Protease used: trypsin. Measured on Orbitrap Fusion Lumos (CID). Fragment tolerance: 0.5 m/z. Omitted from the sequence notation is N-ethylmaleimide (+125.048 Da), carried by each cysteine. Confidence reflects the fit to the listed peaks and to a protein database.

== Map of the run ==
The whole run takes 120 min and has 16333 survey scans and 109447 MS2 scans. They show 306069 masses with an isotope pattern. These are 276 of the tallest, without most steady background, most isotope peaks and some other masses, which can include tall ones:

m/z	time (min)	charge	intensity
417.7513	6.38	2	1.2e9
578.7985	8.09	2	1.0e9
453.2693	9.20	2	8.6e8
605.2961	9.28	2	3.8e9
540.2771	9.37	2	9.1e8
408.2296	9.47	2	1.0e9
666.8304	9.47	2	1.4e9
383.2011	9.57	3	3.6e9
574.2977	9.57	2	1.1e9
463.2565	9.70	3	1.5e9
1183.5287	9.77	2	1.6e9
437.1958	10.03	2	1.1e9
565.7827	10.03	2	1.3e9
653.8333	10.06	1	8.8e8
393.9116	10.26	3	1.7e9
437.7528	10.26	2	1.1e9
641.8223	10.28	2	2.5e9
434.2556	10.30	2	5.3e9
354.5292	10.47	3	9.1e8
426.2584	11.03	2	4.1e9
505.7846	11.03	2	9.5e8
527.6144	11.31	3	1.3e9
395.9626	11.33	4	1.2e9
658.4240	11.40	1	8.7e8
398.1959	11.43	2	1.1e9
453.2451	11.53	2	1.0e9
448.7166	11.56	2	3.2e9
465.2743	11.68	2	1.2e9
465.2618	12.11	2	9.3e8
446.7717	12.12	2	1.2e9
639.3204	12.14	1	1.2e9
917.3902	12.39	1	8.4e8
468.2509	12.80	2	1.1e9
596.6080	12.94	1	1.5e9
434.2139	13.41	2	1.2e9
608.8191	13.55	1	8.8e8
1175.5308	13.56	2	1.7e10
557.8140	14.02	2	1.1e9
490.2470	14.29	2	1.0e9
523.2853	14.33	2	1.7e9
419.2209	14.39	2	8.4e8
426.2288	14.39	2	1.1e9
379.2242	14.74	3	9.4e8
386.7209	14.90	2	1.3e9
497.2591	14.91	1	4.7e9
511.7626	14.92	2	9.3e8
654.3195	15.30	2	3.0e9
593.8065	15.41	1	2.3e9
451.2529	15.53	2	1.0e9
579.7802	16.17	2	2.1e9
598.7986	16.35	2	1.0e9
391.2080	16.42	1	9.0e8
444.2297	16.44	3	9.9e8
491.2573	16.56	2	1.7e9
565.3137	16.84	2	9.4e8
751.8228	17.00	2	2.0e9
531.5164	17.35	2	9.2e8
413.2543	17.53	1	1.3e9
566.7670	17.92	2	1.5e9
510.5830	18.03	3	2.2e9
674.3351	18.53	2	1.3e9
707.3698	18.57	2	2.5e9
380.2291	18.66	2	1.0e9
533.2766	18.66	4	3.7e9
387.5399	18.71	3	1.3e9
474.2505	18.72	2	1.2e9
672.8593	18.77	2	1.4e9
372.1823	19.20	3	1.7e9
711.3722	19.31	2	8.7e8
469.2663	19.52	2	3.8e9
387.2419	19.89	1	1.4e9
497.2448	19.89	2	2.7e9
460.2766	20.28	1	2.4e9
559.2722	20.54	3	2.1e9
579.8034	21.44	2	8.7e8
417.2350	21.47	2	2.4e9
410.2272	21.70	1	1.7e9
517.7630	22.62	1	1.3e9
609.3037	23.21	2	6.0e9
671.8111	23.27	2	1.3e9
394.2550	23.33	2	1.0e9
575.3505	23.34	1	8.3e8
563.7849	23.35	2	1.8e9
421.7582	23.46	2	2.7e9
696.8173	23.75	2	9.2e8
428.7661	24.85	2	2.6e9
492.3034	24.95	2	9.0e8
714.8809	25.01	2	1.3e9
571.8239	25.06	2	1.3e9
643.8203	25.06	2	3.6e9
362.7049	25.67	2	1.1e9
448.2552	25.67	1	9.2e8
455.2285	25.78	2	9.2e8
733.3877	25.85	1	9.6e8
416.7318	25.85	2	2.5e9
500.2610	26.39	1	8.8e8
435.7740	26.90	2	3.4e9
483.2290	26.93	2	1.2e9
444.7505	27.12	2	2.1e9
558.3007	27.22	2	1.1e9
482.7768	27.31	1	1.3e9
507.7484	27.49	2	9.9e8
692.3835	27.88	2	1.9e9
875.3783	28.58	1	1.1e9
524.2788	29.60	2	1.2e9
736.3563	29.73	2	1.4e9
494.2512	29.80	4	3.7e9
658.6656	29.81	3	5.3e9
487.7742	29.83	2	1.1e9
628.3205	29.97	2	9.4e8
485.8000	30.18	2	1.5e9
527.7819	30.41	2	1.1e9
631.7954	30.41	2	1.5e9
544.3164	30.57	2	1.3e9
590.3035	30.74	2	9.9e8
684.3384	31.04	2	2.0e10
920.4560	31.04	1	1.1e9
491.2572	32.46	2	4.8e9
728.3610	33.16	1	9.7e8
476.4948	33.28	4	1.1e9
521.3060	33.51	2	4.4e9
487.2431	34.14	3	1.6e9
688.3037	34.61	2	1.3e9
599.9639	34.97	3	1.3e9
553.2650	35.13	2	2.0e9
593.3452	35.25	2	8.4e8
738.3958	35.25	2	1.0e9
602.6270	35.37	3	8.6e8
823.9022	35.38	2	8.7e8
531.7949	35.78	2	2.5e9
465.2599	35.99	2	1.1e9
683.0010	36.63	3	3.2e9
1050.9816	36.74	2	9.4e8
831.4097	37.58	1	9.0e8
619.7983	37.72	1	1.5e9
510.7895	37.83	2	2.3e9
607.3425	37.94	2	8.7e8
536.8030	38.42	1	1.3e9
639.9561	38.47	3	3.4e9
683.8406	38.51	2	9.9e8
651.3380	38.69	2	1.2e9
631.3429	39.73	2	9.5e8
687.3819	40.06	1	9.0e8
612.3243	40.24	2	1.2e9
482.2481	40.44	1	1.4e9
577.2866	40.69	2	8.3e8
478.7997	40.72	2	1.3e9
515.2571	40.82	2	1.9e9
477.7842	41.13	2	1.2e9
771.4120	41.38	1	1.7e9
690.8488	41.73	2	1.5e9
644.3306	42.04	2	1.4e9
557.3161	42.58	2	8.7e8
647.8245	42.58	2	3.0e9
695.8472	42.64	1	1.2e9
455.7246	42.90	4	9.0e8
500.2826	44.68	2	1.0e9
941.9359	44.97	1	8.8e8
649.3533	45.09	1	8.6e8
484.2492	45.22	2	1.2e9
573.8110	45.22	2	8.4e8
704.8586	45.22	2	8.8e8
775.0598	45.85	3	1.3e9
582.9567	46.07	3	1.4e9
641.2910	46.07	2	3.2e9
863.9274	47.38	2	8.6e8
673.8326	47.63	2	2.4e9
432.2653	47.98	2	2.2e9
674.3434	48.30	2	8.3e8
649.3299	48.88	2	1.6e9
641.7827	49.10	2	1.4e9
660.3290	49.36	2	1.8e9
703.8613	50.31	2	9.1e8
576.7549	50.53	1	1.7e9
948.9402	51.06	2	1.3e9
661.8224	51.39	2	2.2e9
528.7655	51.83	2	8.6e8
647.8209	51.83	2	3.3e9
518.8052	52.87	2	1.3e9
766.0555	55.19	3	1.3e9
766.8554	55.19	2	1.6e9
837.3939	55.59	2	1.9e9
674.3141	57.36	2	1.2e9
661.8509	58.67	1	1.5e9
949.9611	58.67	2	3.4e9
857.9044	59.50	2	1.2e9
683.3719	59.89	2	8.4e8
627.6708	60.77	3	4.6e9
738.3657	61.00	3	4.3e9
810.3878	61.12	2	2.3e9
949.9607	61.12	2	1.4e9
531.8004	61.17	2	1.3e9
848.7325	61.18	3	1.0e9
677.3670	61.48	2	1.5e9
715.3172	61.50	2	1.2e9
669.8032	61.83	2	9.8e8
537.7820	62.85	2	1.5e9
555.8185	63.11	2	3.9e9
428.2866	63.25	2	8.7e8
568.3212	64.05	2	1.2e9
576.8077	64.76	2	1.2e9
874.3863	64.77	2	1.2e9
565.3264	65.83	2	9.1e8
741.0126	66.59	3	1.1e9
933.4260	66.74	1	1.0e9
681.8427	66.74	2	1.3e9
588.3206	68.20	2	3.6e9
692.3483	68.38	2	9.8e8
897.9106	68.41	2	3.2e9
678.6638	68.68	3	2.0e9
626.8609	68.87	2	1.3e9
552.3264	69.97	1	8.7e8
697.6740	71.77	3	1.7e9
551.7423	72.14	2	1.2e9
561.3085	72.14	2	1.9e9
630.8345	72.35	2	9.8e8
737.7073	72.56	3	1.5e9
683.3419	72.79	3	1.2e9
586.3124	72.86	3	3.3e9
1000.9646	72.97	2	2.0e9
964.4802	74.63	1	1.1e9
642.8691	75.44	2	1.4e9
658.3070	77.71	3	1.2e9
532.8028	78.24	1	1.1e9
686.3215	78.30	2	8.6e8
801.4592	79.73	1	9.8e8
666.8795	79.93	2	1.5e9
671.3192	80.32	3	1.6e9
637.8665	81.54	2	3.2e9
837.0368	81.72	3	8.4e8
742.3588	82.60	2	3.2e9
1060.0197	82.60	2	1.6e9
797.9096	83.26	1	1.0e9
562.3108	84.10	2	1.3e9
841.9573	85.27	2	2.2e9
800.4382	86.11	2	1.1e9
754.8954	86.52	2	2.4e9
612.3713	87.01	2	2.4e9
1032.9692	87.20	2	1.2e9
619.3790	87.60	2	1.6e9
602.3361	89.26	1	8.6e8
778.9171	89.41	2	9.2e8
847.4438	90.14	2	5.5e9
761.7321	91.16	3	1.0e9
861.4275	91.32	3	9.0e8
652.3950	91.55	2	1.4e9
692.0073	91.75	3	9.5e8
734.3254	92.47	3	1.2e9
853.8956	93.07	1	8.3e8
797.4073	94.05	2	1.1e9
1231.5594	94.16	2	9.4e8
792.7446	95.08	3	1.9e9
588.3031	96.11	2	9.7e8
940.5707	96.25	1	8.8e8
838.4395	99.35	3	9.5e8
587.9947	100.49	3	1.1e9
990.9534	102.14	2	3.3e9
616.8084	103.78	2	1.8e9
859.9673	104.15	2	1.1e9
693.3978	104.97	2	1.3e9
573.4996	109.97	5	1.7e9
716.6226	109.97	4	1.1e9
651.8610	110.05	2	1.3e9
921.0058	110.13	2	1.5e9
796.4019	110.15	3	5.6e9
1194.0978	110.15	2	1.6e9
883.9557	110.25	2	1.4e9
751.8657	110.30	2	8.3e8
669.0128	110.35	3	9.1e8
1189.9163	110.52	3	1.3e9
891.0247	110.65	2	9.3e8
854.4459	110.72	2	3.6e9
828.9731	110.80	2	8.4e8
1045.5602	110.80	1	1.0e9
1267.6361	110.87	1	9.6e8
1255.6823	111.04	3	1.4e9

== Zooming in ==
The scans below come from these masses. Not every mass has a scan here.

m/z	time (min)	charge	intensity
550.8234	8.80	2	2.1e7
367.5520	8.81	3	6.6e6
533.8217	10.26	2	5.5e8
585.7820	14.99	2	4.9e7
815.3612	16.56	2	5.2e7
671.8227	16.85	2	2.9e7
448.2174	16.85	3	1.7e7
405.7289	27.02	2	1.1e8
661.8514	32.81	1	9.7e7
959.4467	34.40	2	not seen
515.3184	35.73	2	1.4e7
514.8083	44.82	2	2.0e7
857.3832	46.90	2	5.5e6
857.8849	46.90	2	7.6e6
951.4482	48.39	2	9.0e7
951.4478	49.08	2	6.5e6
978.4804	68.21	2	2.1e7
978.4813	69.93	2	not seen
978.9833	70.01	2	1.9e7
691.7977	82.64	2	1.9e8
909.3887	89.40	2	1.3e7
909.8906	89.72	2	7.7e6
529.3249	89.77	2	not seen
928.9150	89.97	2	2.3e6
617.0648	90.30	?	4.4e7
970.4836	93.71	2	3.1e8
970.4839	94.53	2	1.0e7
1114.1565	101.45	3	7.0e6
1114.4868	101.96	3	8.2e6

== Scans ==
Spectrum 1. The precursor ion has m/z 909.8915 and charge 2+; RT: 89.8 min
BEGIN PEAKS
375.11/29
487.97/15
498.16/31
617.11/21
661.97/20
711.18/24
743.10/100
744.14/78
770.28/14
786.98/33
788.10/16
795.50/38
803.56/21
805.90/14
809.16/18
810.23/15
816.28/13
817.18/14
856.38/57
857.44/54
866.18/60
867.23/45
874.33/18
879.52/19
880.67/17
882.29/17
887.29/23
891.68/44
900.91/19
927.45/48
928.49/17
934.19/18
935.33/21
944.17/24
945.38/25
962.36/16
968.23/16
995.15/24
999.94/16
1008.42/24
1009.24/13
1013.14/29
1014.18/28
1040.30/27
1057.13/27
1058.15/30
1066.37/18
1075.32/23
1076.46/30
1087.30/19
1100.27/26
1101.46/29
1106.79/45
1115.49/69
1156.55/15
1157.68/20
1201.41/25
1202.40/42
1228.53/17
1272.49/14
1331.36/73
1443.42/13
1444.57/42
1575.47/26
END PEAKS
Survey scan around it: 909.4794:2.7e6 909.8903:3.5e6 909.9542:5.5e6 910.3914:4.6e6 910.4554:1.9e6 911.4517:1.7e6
Peaks accounted for: 661.97 = y(5), 809.16 = y(6), 866.18 = y(7), 1013.14 = y(8), 1100.27 = y(9), 1201.41 = y(10), 487.97 = b(4), 617.11 = b(5), 934.19 = b(8)-H2O, 935.33 = b(8)-NH3, 375.11 = y(2) or b(3), 1443.42 = y(12) or b(13)
Interpretation: NEMIETSFGFDTACK as its M+1 isotope (high, 99%)

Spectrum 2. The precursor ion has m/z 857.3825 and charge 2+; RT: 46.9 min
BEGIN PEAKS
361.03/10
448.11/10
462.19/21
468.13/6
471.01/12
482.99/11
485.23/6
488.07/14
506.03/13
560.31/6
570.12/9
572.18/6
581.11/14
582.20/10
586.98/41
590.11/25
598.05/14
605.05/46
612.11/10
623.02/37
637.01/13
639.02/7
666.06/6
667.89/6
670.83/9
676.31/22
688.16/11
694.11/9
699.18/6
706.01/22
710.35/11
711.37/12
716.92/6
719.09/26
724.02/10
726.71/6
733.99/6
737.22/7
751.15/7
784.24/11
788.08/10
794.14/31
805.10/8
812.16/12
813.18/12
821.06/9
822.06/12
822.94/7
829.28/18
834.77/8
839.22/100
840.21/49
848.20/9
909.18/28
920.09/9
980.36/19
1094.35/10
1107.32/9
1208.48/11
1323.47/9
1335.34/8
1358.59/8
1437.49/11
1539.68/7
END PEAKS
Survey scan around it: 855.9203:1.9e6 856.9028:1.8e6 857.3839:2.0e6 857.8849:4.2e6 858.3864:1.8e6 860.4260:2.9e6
Peaks accounted for: 361.03 = y(2), 462.19 = y(3), 590.11 = y(4), 737.22 = y(5), 794.14 = y(6), 909.18 = y(7), 980.36 = y(8), 1094.35 = y(9), 1208.48 = y(10), 605.05 = y(10) 2+, 1323.47 = y(11), 1437.49 = y(12), 506.03 = b(4), 733.99 = b(6), 805.10 = b(7), 920.09 = b(8), 1539.68 = b(13), 572.18 = y(4)-H2O, 488.07 = b(4)-H2O, 716.92 = b(6)-NH3, 788.08 = b(7)-NH3, 1107.32 = b(10)-NH3, 1335.34 = b(12)-H2O, 706.01 = a(6), 719.09 = y(12) 2+ or y(5)-H2O, 848.20 = prec-H2O 2+
Interpretation: YINDNNADGFQTWR (high, 99%)

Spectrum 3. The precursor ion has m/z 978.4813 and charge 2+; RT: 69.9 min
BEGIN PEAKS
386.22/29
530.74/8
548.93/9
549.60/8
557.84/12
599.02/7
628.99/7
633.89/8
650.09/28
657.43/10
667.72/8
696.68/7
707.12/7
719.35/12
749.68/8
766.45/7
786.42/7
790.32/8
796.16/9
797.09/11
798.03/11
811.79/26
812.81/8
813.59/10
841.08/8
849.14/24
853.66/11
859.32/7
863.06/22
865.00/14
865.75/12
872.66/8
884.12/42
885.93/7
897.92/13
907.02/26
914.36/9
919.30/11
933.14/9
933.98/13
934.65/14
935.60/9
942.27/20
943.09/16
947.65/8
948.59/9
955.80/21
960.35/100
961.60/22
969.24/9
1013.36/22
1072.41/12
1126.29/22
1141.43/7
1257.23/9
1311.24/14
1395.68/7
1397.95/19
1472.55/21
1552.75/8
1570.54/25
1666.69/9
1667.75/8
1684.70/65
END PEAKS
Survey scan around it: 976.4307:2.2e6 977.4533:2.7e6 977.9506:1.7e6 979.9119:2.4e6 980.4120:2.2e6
Peaks accounted for: 386.22 = y(3), 548.93 = y(4), 650.09 = y(5), 797.09 = y(6), 884.12 = y(7), 1013.36 = y(8), 1126.29 = y(9), 1257.23 = y(10), 628.99 = y(10) 2+, 1472.55 = y(12), 1072.41 = b(10), 1570.54 = b(14), 1684.70 = b(15), 1141.43 = b(11)-H2O, 1666.69 = b(15)-H2O, 969.24 = prec-H2O 2+, 1667.75 = b(15)-H2O isotope
Interpretation: IVVTATNMLESM[+15.9949]TYNPR (high, 99%)

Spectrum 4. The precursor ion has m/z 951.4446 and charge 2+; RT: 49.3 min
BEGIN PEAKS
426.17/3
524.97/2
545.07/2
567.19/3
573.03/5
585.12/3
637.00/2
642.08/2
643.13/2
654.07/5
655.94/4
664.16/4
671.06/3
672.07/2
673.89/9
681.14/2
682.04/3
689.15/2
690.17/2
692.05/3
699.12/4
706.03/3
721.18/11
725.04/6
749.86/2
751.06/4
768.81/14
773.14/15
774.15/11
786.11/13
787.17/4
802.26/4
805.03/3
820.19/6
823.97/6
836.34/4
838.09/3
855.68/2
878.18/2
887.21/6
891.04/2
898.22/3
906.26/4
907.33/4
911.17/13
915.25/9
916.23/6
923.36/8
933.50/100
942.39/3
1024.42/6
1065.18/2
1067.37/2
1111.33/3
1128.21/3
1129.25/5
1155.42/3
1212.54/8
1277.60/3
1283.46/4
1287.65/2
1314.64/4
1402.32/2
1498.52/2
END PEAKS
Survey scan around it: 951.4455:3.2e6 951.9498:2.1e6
Peaks accounted for: 911.17 = y(9), 1024.42 = y(10), 1155.42 = y(11), 1212.54 = y(12), 1283.46 = y(13), 1498.52 = y(15), 690.17 = b(8), 878.18 = b(10), 942.39 = prec-H2O 2+
Interpretation: SSASASQAGMISGGYAELSK (fairly high, 90%)

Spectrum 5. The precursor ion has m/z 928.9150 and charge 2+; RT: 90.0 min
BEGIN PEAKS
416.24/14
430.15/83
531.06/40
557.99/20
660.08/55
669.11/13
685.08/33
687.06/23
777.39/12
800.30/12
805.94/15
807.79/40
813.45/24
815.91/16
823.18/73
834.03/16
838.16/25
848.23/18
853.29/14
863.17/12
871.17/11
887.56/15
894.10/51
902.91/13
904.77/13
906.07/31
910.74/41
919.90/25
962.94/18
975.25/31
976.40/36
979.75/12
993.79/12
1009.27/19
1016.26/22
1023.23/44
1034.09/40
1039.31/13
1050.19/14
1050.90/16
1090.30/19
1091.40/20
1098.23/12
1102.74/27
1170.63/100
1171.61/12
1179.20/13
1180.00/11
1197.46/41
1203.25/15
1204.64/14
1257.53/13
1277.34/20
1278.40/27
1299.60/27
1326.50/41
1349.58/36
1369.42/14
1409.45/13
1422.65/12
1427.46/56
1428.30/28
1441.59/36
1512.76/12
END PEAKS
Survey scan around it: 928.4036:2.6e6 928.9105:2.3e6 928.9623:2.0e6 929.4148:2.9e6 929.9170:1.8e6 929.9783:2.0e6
Peaks accounted for: 430.15 = y(4), 531.06 = y(5), 660.08 = y(6), 823.18 = y(7), 894.10 = y(8), 1023.23 = y(9), 1170.63 = y(10), 1299.60 = y(11), 807.79 = y(13) 2+, 557.99 = b(4), 687.06 = b(5), 834.03 = b(6), 1034.09 = b(8), 1197.46 = b(9), 1326.50 = b(10), 1427.46 = b(11), 669.11 = b(5)-H2O, 1016.26 = b(8)-H2O, 1179.20 = b(9)-H2O, 1409.45 = b(11)-H2O, 919.90 = prec-H2O 2+, 1171.61 = y(10) isotope, 1180.00 = b(9)-H2O isotope
Interpretation: ELWEEFEAYETPDAK (high, 99%)

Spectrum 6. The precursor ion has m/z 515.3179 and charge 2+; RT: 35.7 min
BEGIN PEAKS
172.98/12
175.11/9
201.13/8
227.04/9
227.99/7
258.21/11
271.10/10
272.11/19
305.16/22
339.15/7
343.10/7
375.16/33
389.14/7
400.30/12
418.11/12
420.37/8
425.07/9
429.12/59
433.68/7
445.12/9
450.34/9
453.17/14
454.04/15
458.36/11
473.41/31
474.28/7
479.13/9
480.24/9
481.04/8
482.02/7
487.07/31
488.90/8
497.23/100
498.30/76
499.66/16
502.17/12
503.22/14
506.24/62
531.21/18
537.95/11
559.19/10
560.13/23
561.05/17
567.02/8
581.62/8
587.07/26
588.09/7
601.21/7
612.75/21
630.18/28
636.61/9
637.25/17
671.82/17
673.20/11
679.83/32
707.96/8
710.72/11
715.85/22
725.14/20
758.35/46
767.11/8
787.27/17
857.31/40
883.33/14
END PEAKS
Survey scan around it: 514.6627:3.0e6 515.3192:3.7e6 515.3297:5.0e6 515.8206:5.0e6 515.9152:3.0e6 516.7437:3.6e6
Peaks accounted for: 305.16 = y(3), 418.11 = y(4), 531.21 = y(5), 630.18 = y(6), 758.35 = y(7), 857.31 = y(8), 429.12 = y(8) 2+, 172.98 = b(2), 272.11 = b(3), 400.30 = b(4), 883.33 = b(9), 506.24 = prec-H2O 2+
Interpretation: TAVQVIIGTK (high, 99%)

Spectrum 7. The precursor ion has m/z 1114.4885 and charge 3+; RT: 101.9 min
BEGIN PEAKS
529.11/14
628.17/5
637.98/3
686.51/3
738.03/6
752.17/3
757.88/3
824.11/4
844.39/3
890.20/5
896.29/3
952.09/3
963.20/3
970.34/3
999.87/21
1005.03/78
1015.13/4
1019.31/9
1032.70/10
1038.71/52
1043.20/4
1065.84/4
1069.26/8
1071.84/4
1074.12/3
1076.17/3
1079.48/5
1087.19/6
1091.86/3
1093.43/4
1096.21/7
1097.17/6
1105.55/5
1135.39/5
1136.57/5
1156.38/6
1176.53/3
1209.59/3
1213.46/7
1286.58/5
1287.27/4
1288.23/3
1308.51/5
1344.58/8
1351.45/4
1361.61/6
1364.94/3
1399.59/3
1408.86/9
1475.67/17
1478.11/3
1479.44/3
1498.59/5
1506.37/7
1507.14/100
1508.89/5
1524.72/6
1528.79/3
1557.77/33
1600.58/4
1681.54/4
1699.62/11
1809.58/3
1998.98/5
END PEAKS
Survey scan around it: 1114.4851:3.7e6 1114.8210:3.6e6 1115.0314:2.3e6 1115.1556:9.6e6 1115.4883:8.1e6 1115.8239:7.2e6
Peaks accounted for: 1176.53 = y(10), 1475.67 = y(13), 1213.46 = y(21) 2+, 1344.58 = y(23) 2+, 1408.86 = y(24) 2+, 1507.14 = y(26) 2+, 1005.03 = y(26) 3+, 1557.77 = y(27) 2+, 1038.71 = y(27) 3+, 1809.58 = b(15), 1286.58 = b(23) 2+
Interpretation: NITPVEDFNWDAYEN[+0.9840]GEAVTSMSHEDLEK (medium, 65%); alternatively NITPVEDFN[+0.9840]WDAYENGEAVTSMSHEDLEK (very low, 10%)
These differ only in where the modification sits.

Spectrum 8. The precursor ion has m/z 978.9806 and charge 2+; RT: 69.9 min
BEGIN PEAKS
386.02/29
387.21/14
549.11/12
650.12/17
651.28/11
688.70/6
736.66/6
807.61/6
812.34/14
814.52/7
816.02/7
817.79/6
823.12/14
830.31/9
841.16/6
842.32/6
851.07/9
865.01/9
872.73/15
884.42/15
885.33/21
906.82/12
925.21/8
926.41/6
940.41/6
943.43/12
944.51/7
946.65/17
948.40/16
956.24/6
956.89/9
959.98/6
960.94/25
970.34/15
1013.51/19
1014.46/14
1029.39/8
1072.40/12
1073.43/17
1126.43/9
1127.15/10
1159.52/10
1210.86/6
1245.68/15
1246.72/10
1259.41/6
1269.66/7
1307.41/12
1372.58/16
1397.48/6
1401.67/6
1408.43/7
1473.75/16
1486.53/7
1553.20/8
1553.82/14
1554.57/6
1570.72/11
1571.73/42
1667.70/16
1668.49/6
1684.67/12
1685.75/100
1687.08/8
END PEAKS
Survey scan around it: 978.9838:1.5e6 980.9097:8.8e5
Peaks accounted for: 387.21 = y(3), 651.28 = y(5), 885.33 = y(7), 1014.46 = y(8), 1372.58 = y(11), 1473.75 = y(12), 830.31 = b(8), 943.43 = b(9), 1159.52 = b(11), 1570.72 = b(14), 1685.75 = b(15), 814.52 = y(14)-H2O 2+, 812.34 = b(8)-H2O, 1667.70 = b(15)-H2O, 944.51 = b(9) isotope
Interpretation: IVVTATNMLESM[+15.9949]TYN[+0.9840]PR (low, 50%); alternatively IVVTATNMLESM[+15.9949]TYNPR as its M+1 isotope (very low, 30%); alternatively IVVTATN[+0.9840]MLESM[+15.9949]TYNPR (very low, 10%)
The 1 Da shift has two readings: isotope or deamidation.

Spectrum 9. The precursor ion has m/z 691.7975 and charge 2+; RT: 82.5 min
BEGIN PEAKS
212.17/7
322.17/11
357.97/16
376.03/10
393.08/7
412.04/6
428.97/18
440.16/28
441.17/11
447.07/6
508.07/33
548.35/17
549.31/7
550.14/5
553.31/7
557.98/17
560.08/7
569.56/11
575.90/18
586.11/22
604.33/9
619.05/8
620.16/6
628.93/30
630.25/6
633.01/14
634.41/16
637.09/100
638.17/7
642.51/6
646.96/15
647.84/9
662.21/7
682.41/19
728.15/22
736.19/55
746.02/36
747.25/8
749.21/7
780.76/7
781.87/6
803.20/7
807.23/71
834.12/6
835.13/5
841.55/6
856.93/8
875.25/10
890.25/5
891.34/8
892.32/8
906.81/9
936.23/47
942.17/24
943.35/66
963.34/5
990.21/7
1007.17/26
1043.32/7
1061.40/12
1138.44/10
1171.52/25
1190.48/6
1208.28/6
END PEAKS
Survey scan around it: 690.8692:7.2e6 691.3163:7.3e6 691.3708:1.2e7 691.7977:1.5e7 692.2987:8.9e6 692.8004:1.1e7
Peaks accounted for: 322.17 = y(2), 393.08 = y(3), 508.07 = y(4), 637.09 = y(5), 736.19 = y(6), 807.23 = y(7), 936.23 = y(8), 1007.17 = y(9), 1138.44 = y(10), 569.56 = y(10) 2+, 376.03 = b(3), 447.07 = b(4), 575.90 = b(5), 646.96 = b(6), 746.02 = b(7), 875.25 = b(8), 990.21 = b(9), 1061.40 = b(10), 1208.28 = b(11), 357.97 = b(3)-H2O, 428.97 = b(4)-H2O, 557.98 = b(5)-H2O, 628.93 = b(6)-H2O, 728.15 = b(7)-H2O, 1043.32 = b(10)-H2O, 682.41 = prec-H2O 2+, 638.17 = y(5) isotope
Interpretation: EDMAEAVEDAFR (high, 99%)

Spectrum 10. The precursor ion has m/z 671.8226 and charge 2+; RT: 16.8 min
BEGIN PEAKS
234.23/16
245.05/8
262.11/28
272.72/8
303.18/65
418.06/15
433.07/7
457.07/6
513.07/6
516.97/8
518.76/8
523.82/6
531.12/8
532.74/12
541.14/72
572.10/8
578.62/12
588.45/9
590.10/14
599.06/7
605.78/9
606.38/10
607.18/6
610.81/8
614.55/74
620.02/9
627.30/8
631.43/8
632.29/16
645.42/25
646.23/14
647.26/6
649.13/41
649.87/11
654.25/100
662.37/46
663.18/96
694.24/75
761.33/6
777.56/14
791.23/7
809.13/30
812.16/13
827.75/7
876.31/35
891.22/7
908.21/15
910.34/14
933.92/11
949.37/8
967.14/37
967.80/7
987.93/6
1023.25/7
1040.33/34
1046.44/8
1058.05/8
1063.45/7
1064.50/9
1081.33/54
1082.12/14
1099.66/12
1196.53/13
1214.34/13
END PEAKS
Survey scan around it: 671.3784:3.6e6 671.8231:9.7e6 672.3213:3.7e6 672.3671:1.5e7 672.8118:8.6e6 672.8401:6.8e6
Peaks accounted for: 303.18 = y(2), 418.06 = y(3), 531.12 = y(4), 694.24 = y(5), 809.13 = y(6), 910.34 = y(7), 967.14 = y(8), 1081.33 = y(9), 541.14 = y(9) 2+, 614.55 = y(10) 2+, 262.11 = b(2), 433.07 = b(4), 649.13 = b(6), 812.16 = b(7), 1040.33 = b(9), 1196.53 = b(10), 513.07 = y(4)-H2O, 791.23 = y(6)-H2O, 949.37 = y(8)-H2O, 1063.45 = y(9)-H2O, 245.05 = b(2)-NH3, 516.97 = b(5)-NH3, 908.21 = b(8)-NH3, 1023.25 = b(9)-NH3, 663.18 = prec-H2O 2+
Interpretation: NFNGTDYIDRK (high, 99%)

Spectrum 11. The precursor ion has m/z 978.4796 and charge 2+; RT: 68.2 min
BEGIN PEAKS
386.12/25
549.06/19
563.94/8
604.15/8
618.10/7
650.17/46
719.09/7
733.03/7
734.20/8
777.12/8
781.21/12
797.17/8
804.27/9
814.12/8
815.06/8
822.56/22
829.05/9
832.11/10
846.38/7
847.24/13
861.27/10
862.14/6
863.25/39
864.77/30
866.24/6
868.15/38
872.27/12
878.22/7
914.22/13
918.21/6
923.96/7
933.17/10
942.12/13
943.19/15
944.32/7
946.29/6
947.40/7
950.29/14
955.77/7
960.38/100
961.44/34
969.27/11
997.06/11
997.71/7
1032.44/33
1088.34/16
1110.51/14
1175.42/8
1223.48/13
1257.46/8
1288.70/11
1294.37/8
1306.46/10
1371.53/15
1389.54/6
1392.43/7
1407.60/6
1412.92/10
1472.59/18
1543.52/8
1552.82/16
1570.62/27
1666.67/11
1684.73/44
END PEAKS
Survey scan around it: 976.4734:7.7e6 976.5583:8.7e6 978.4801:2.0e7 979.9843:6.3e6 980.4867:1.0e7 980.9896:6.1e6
The same precursor as scan 3, but 2 min earlier. A modification may sit on another residue here, which would move the fragments between the two sites. Recurring here: scan 3's b(14), b(15), y(3), y(4), y(5), y(10) and y(12).
Peaks accounted for: 386.12 = y(3), 549.06 = y(4), 650.17 = y(5), 781.21 = y(6), 868.15 = y(7), 1110.51 = y(9), 1257.46 = y(10), 1371.53 = y(11), 1472.59 = y(12), 1543.52 = y(13), 872.27 = y(15) 2+, 846.38 = b(8), 1088.34 = b(10), 1175.42 = b(11), 1306.46 = b(12), 1407.60 = b(13), 1570.62 = b(14), 1684.73 = b(15), 863.25 = y(15)-H2O 2+, 1389.54 = b(13)-H2O, 1666.67 = b(15)-H2O, 969.27 = prec-H2O 2+
Interpretation: IVVTATNM[+15.9949]LESMTYNPR (high, 99%)

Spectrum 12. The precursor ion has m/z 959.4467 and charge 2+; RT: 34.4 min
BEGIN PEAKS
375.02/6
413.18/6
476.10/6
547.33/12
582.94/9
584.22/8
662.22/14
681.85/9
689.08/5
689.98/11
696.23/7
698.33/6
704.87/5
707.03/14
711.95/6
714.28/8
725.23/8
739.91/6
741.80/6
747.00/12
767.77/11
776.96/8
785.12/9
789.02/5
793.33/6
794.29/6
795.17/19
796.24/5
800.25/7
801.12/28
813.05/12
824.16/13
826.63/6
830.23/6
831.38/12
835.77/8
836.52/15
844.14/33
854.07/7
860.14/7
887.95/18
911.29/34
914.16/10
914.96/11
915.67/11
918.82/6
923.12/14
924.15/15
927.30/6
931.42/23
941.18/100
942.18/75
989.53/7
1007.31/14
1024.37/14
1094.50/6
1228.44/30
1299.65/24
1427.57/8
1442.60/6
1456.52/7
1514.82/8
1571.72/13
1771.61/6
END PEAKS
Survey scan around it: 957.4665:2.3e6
Against scan 4, this peptide measures about 16.00 Da heavier. The peaks in common include that scan's b(8), y(9) and y(10). Shifted by that mass: scan 4's y(12) to 1228.44, y(13) to 1299.65, y(15) to 1514.82.
Peaks accounted for: 476.10 = y(4), 547.33 = y(5), 824.16 = y(8), 911.29 = y(9), 1024.37 = y(10), 1228.44 = y(12), 1299.65 = y(13), 1427.57 = y(14), 714.28 = y(14) 2+, 1514.82 = y(15), 793.33 = y(16) 2+, 915.67 = y(19) 2+, 689.98 = b(8), 747.00 = b(9), 1007.31 = b(11), 1094.50 = b(12), 1442.60 = b(16), 1571.72 = b(17), 1771.61 = b(19), 662.22 = a(8)
Interpretation: SSASASQAGM[+15.9949]ISGGYAELSK (high, 99%)

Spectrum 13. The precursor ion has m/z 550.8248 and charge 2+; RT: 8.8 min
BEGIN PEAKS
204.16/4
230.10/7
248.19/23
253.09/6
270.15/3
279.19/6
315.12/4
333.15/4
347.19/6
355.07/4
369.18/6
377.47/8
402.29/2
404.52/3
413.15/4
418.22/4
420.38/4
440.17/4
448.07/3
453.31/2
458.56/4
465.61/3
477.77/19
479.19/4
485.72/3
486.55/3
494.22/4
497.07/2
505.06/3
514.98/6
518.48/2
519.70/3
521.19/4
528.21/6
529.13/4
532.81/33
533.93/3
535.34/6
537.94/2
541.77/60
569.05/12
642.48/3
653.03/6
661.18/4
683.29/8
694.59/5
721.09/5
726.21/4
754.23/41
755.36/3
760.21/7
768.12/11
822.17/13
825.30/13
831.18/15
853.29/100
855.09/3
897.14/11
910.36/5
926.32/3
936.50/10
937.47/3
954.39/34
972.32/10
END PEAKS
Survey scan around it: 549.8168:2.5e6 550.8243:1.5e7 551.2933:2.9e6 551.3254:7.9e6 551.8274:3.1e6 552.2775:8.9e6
Peaks accounted for: 248.19 = y(2), 347.19 = y(3), 418.22 = y(4), 661.18 = y(6), 760.21 = y(7), 831.18 = y(8), 270.15 = b(2), 440.17 = b(4), 569.05 = b(5), 683.29 = b(6), 754.23 = b(7), 853.29 = b(8), 954.39 = b(9), 477.77 = b(9) 2+, 253.09 = b(2)-NH3, 936.50 = b(9)-H2O, 825.30 = a(8), 541.77 = prec-H2O 2+, 755.36 = b(7) isotope
Interpretation: LRAVENAVTK (high, 99%)

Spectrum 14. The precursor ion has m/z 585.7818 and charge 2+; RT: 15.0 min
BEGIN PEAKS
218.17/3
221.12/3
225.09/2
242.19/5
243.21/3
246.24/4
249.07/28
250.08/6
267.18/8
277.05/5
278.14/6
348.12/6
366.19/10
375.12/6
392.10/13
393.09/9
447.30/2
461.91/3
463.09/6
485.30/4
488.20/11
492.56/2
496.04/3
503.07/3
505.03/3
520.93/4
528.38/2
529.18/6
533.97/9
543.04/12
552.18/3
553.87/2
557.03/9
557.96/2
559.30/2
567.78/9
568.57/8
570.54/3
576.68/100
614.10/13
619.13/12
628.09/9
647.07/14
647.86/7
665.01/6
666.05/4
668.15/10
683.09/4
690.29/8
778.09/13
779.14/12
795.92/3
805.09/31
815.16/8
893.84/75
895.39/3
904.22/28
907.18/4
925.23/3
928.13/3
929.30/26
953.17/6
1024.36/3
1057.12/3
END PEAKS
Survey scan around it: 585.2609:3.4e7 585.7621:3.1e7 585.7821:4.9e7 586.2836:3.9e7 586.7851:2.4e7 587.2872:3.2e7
Peaks accounted for: 246.24 = y(2), 375.12 = y(3), 488.20 = y(4), 619.13 = y(5), 690.29 = y(6), 805.09 = y(7), 904.22 = y(8), 267.18 = b(2), 366.19 = b(3), 552.18 = b(5), 683.09 = b(6), 925.23 = b(8), 1024.36 = y(9)-NH3, 249.07 = b(2)-H2O, 348.12 = b(3)-H2O, 463.09 = b(4)-H2O, 907.18 = b(8)-H2O, 576.68 = prec-H2O 2+
Interpretation: EHVDAMIEAR (high, 99%)

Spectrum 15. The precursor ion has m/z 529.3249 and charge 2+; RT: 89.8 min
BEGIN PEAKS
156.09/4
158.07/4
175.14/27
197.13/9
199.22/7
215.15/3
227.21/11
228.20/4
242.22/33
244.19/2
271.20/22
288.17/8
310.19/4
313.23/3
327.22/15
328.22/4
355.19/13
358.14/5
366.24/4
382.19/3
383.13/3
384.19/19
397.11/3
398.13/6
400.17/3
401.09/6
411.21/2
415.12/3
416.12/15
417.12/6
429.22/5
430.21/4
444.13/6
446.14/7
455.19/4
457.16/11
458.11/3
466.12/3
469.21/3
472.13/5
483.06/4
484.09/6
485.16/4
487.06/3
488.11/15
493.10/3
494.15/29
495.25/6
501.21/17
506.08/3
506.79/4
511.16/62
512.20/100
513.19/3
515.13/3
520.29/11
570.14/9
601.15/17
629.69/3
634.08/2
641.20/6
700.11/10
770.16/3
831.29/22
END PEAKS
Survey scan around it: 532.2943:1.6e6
Peaks accounted for: 175.14 = y(1), 288.17 = y(2), 488.11 = y(4), 601.15 = y(5), 700.11 = y(6), 831.29 = y(7), 416.12 = y(7) 2+, 227.21 = b(2), 358.14 = b(3), 457.16 = b(4), 570.14 = b(5), 641.20 = b(6), 400.17 = y(3)-NH3, 520.29 = prec-H2O 2+, 458.11 = b(4) isotope
Interpretation: LLMVLAEIR (high, 99%)

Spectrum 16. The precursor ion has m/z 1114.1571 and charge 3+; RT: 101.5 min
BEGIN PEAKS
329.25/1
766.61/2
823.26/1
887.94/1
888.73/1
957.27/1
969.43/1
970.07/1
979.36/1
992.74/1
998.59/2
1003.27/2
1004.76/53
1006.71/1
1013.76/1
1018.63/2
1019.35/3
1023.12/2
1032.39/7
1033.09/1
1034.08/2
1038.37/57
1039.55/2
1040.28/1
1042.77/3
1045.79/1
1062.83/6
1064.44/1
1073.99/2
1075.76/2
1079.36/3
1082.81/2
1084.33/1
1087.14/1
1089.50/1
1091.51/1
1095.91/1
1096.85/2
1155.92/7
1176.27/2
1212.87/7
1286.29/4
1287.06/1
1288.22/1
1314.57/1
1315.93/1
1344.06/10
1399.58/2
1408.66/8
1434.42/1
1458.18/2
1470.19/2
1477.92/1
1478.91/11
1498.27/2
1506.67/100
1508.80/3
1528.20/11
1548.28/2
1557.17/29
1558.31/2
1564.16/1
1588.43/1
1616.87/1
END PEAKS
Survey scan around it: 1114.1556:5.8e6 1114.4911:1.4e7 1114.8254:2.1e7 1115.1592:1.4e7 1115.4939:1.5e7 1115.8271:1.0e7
Peaks accounted for: 1062.83 = y(19) 2+, 1155.92 = y(20) 2+, 1212.87 = y(21) 2+, 1344.06 = y(23) 2+, 1408.66 = y(24) 2+, 1458.18 = y(25) 2+, 1506.67 = y(26) 2+, 1557.17 = y(27) 2+, 1038.37 = y(27) 3+, 1286.29 = b(23) 2+, 1548.28 = y(27)-H2O 2+
Interpretation: NITPVEDFNWDAYENGEAVTSMSHEDLEK (high, 99%)

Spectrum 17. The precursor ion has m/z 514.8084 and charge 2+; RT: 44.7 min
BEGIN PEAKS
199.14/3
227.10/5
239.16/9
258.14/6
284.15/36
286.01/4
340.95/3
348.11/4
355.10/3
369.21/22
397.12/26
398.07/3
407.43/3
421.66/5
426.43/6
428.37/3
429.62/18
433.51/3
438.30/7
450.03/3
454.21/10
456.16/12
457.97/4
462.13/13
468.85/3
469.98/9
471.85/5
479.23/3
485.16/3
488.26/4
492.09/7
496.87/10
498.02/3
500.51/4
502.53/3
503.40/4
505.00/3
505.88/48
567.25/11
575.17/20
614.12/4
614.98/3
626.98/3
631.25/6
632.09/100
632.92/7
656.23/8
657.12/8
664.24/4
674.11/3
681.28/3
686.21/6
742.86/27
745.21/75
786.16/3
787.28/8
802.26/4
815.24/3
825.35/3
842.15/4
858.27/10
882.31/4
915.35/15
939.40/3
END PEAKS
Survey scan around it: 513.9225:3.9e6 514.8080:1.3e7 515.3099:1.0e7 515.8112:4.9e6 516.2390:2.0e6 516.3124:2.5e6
Peaks accounted for: 348.11 = y(4), 462.13 = y(5), 575.17 = y(6), 632.09 = y(7), 745.21 = y(8), 858.27 = y(9), 429.62 = y(9) 2+, 915.35 = y(10), 284.15 = b(3), 397.12 = b(4), 454.21 = b(5), 567.25 = b(6), 681.28 = b(7), 825.35 = b(9), 882.31 = b(10), 614.12 = y(7)-H2O, 664.24 = b(7)-NH3, 369.21 = a(4), 505.88 = prec-H2O 2+, 398.07 = b(4) isotope, 632.92 = y(7) isotope
Interpretation: IGIIGLNGSGK (high, 99%)

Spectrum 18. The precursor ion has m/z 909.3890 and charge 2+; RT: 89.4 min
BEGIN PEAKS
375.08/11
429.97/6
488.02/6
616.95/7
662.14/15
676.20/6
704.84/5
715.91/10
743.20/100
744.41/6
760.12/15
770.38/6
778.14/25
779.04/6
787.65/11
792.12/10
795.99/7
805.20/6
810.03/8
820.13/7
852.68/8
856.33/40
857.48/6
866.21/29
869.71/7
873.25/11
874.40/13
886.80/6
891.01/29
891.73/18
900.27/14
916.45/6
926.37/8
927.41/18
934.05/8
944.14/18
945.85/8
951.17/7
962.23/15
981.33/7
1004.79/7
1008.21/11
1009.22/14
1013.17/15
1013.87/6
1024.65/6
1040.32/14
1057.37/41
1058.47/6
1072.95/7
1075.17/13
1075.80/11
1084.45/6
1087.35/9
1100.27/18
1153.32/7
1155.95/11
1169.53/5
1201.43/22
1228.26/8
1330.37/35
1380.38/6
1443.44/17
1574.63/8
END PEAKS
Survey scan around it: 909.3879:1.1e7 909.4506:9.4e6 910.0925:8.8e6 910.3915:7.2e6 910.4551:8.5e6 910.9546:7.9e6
Peaks accounted for: 662.14 = y(5), 866.21 = y(7), 1013.17 = y(8), 1100.27 = y(9), 1201.43 = y(10), 1330.37 = y(11), 1574.63 = y(13), 787.65 = y(13) 2+, 852.68 = y(14) 2+, 488.02 = b(4), 616.95 = b(5), 805.20 = b(7), 1009.22 = b(9), 792.12 = y(6)-NH3, 981.33 = a(9), 375.08 = y(2) or b(3), 1443.44 = y(12) or b(13), 900.27 = prec-H2O 2+
Interpretation: NEMIETSFGFDTACK (high, 99%)

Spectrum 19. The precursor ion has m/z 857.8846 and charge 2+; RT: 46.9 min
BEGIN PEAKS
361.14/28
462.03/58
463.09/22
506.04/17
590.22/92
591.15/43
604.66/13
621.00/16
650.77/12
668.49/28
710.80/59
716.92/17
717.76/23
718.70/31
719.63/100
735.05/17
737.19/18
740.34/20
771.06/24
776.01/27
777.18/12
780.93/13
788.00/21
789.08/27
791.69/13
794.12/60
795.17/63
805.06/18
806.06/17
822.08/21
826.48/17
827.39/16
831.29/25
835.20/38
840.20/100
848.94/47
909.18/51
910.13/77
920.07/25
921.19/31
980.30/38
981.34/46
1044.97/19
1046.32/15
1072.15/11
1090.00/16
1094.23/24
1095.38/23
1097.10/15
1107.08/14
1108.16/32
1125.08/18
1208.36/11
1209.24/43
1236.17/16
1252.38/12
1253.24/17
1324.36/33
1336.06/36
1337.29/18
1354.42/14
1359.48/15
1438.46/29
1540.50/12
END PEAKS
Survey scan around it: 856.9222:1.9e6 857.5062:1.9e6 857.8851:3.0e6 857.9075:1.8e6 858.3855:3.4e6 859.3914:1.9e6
Peaks accounted for: 361.14 = y(2), 462.03 = y(3), 590.22 = y(4), 737.19 = y(5), 794.12 = y(6), 909.18 = y(7), 980.30 = y(8), 1209.24 = y(10), 1324.36 = y(11), 1438.46 = y(12), 719.63 = y(12) 2+, 506.04 = b(4), 735.05 = b(6), 921.19 = b(8), 1253.24 = b(11), 1354.42 = b(12), 1540.50 = b(13), 716.92 = b(6)-H2O, 789.08 = b(7)-NH3, 1236.17 = b(11)-NH3, 848.94 = prec-H2O 2+, 463.09 = y(3) isotope, 591.15 = y(4) isotope
Interpretation: YINDNN[+0.9840]ADGFQTWR (low, 40%); alternatively YINDN[+0.9840]NADGFQTWR (very low, 30%); alternatively YINDNNADGFQTWR as its M+1 isotope (very low, 10%); alternatively YIN[+0.9840]DNNADGFQTWR (very low, 5%)
The 1 Da shift has two readings: isotope or deamidation.

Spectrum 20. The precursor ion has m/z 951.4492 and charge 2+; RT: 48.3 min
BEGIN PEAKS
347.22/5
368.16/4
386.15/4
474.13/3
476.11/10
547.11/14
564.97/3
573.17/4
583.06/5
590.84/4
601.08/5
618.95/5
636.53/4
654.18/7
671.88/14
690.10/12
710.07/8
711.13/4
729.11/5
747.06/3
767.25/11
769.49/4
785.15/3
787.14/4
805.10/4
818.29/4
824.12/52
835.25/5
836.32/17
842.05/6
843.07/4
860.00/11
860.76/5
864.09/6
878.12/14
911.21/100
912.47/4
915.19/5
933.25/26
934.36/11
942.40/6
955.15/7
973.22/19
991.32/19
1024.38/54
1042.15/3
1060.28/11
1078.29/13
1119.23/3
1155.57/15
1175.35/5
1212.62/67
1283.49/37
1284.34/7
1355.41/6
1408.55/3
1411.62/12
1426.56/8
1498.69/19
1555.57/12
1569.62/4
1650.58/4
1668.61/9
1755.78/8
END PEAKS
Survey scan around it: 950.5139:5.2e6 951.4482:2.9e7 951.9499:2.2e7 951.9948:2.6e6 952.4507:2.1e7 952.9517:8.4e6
Same precursor as scan 4. Shared peaks include that scan's b(8), b(10), y(9), y(10), y(11), y(12), y(13) and y(15).
Peaks accounted for: 347.22 = y(3), 476.11 = y(4), 547.11 = y(5), 710.07 = y(6), 767.25 = y(7), 824.12 = y(8), 911.21 = y(9), 1024.38 = y(10), 1155.57 = y(11), 1212.62 = y(12), 1283.49 = y(13), 1411.62 = y(14), 1498.69 = y(15), 1569.62 = y(16), 618.95 = b(7), 690.10 = b(8), 747.06 = b(9), 878.12 = b(10), 991.32 = b(11), 1078.29 = b(12), 1355.41 = b(15), 1426.56 = b(16), 1555.57 = b(17), 1668.61 = b(18), 1755.78 = b(19), 386.15 = b(5)-H2O, 601.08 = b(7)-H2O, 729.11 = b(9)-H2O, 973.22 = b(11)-H2O, 1060.28 = b(12)-H2O, 1175.35 = b(14)-NH3, 1408.55 = b(16)-H2O, 1650.58 = b(18)-H2O, 942.40 = prec-H2O 2+, 711.13 = y(6) isotope, 1284.34 = y(13) isotope
Interpretation: SSASASQAGMISGGYAELSK (high, 99%)

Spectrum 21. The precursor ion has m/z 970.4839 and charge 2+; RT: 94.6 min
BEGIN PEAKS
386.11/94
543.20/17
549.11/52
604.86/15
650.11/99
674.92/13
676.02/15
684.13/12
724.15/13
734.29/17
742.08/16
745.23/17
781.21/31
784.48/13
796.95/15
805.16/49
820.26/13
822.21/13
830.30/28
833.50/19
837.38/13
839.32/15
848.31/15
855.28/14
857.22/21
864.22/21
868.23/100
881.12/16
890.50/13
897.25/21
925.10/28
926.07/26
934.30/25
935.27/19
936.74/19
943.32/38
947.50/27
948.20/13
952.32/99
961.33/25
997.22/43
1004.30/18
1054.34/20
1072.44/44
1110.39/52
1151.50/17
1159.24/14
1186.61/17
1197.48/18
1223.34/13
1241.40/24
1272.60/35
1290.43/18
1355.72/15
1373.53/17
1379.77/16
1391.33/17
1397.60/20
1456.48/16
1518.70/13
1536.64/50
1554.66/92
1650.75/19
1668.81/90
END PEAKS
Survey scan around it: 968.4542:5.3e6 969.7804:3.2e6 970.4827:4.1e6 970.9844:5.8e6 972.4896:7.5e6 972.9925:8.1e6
Compared with scan 11, the neutral mass is about 15.99 Da lighter. Recurring here: that scan's y(3), y(4), y(5), y(6), y(7) and y(9). Moved by the same mass: scan 11's b(8) to 830.30, b(10) to 1072.44, b(12) to 1290.43, b(14) to 1554.66, b(15) to 1668.81.
Peaks accounted for: 386.11 = y(3), 549.11 = y(4), 650.11 = y(5), 781.21 = y(6), 868.23 = y(7), 997.22 = y(8), 1110.39 = y(9), 1241.40 = y(10), 1456.48 = y(12), 864.22 = y(15) 2+, 830.30 = b(8), 943.32 = b(9), 1072.44 = b(10), 1290.43 = b(12), 1554.66 = b(14), 1668.81 = b(15), 1054.34 = b(10)-H2O, 1373.53 = b(13)-H2O, 1536.64 = b(14)-H2O, 961.33 = prec-H2O 2+
Interpretation: IVVTATNMLESMTYNPR (high, 99%)

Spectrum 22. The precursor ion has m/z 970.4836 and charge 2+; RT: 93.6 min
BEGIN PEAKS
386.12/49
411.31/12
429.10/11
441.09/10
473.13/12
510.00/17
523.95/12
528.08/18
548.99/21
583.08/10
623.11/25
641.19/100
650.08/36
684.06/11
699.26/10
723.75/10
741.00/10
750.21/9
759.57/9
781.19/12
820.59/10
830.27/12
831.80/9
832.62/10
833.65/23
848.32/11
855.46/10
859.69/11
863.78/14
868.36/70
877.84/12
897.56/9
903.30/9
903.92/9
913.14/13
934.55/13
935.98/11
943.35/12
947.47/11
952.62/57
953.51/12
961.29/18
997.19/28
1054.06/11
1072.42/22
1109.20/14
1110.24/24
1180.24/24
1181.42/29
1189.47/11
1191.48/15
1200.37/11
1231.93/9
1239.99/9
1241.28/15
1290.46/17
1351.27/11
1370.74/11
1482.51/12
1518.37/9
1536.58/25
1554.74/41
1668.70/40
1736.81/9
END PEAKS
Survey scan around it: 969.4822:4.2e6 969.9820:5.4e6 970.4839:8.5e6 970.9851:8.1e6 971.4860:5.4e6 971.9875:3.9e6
Same precursor as scan 21. The peaks in common include that scan's y(3), y(4), y(5), y(6), y(7), y(8), y(9) and y(10).
Peaks accounted for: 386.12 = y(3), 548.99 = y(4), 650.08 = y(5), 781.19 = y(6), 868.36 = y(7), 997.19 = y(8), 1110.24 = y(9), 1241.28 = y(10), 699.26 = b(7), 830.27 = b(8), 943.35 = b(9), 1072.42 = b(10), 1290.46 = b(12), 1554.74 = b(14), 1668.70 = b(15), 1536.58 = b(14)-H2O, 961.29 = prec-H2O 2+
Interpretation: IVVTATNMLESMTYNPR (high, 99%)

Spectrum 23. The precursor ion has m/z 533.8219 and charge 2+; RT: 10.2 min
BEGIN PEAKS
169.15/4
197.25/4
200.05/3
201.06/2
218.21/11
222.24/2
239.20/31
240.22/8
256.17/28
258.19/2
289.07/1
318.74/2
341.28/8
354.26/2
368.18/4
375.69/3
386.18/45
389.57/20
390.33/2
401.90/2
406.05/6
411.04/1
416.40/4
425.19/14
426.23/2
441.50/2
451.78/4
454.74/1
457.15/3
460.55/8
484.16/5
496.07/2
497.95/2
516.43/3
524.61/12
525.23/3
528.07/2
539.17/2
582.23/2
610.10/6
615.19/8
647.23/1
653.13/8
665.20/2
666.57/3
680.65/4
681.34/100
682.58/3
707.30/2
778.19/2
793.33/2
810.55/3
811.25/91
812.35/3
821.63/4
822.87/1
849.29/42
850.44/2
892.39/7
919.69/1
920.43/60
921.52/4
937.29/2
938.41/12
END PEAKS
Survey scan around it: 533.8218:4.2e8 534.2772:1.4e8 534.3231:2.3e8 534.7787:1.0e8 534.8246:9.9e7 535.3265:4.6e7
Peaks accounted for: 218.21 = y(2), 386.18 = y(4), 457.15 = y(5), 615.19 = y(7), 811.25 = y(9), 484.16 = y(10) 2+, 256.17 = b(2), 610.10 = b(6), 681.34 = b(7), 341.28 = b(7) 2+, 778.19 = b(8), 389.57 = b(8) 2+, 849.29 = b(9), 425.19 = b(9) 2+, 920.43 = b(10), 200.05 = y(2)-H2O, 368.18 = y(4)-H2O, 239.20 = b(2)-NH3, 524.61 = prec-H2O 2+, 812.35 = y(9) isotope, 850.44 = b(9) isotope, 921.52 = b(10) isotope
Interpretation: VRPVSAAPAAK (high, 99%)

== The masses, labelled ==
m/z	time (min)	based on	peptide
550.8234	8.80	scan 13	LRAVENAVTK
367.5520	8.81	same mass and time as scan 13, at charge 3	LRAVENAVTK
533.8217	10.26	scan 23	VRPVSAAPAAK
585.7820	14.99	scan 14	EHVDAMIEAR
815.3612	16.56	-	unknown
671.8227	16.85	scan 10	NFNGTDYIDRK
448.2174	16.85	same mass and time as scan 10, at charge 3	NFNGTDYIDRK
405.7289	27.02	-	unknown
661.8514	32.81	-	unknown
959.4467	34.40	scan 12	SSASASQAGM[+15.9949]ISGGYAELSK
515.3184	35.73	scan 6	TAVQVIIGTK
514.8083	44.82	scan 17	IGIIGLNGSGK
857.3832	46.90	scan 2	YINDNNADGFQTWR
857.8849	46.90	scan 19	YINDNN[+0.9840]ADGFQTWR (uncertain)
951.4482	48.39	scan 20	SSASASQAGMISGGYAELSK
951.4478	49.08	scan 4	SSASASQAGMISGGYAELSK
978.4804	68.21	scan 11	IVVTATNM[+15.9949]LESMTYNPR
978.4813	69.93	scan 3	IVVTATNMLESM[+15.9949]TYNPR
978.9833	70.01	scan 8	IVVTATNMLESM[+15.9949]TYN[+0.9840]PR (uncertain)
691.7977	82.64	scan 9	EDMAEAVEDAFR
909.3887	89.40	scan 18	NEMIETSFGFDTACK
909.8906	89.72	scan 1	NEMIETSFGFDTACK as its M+1 isotope
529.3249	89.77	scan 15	LLMVLAEIR
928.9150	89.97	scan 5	ELWEEFEAYETPDAK
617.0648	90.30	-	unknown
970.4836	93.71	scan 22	IVVTATNMLESMTYNPR
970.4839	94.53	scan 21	IVVTATNMLESMTYNPR
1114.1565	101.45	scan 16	NITPVEDFNWDAYENGEAVTSMSHEDLEK
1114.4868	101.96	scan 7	NITPVEDFNWDAYEN[+0.9840]GEAVTSMSHEDLEK (uncertain)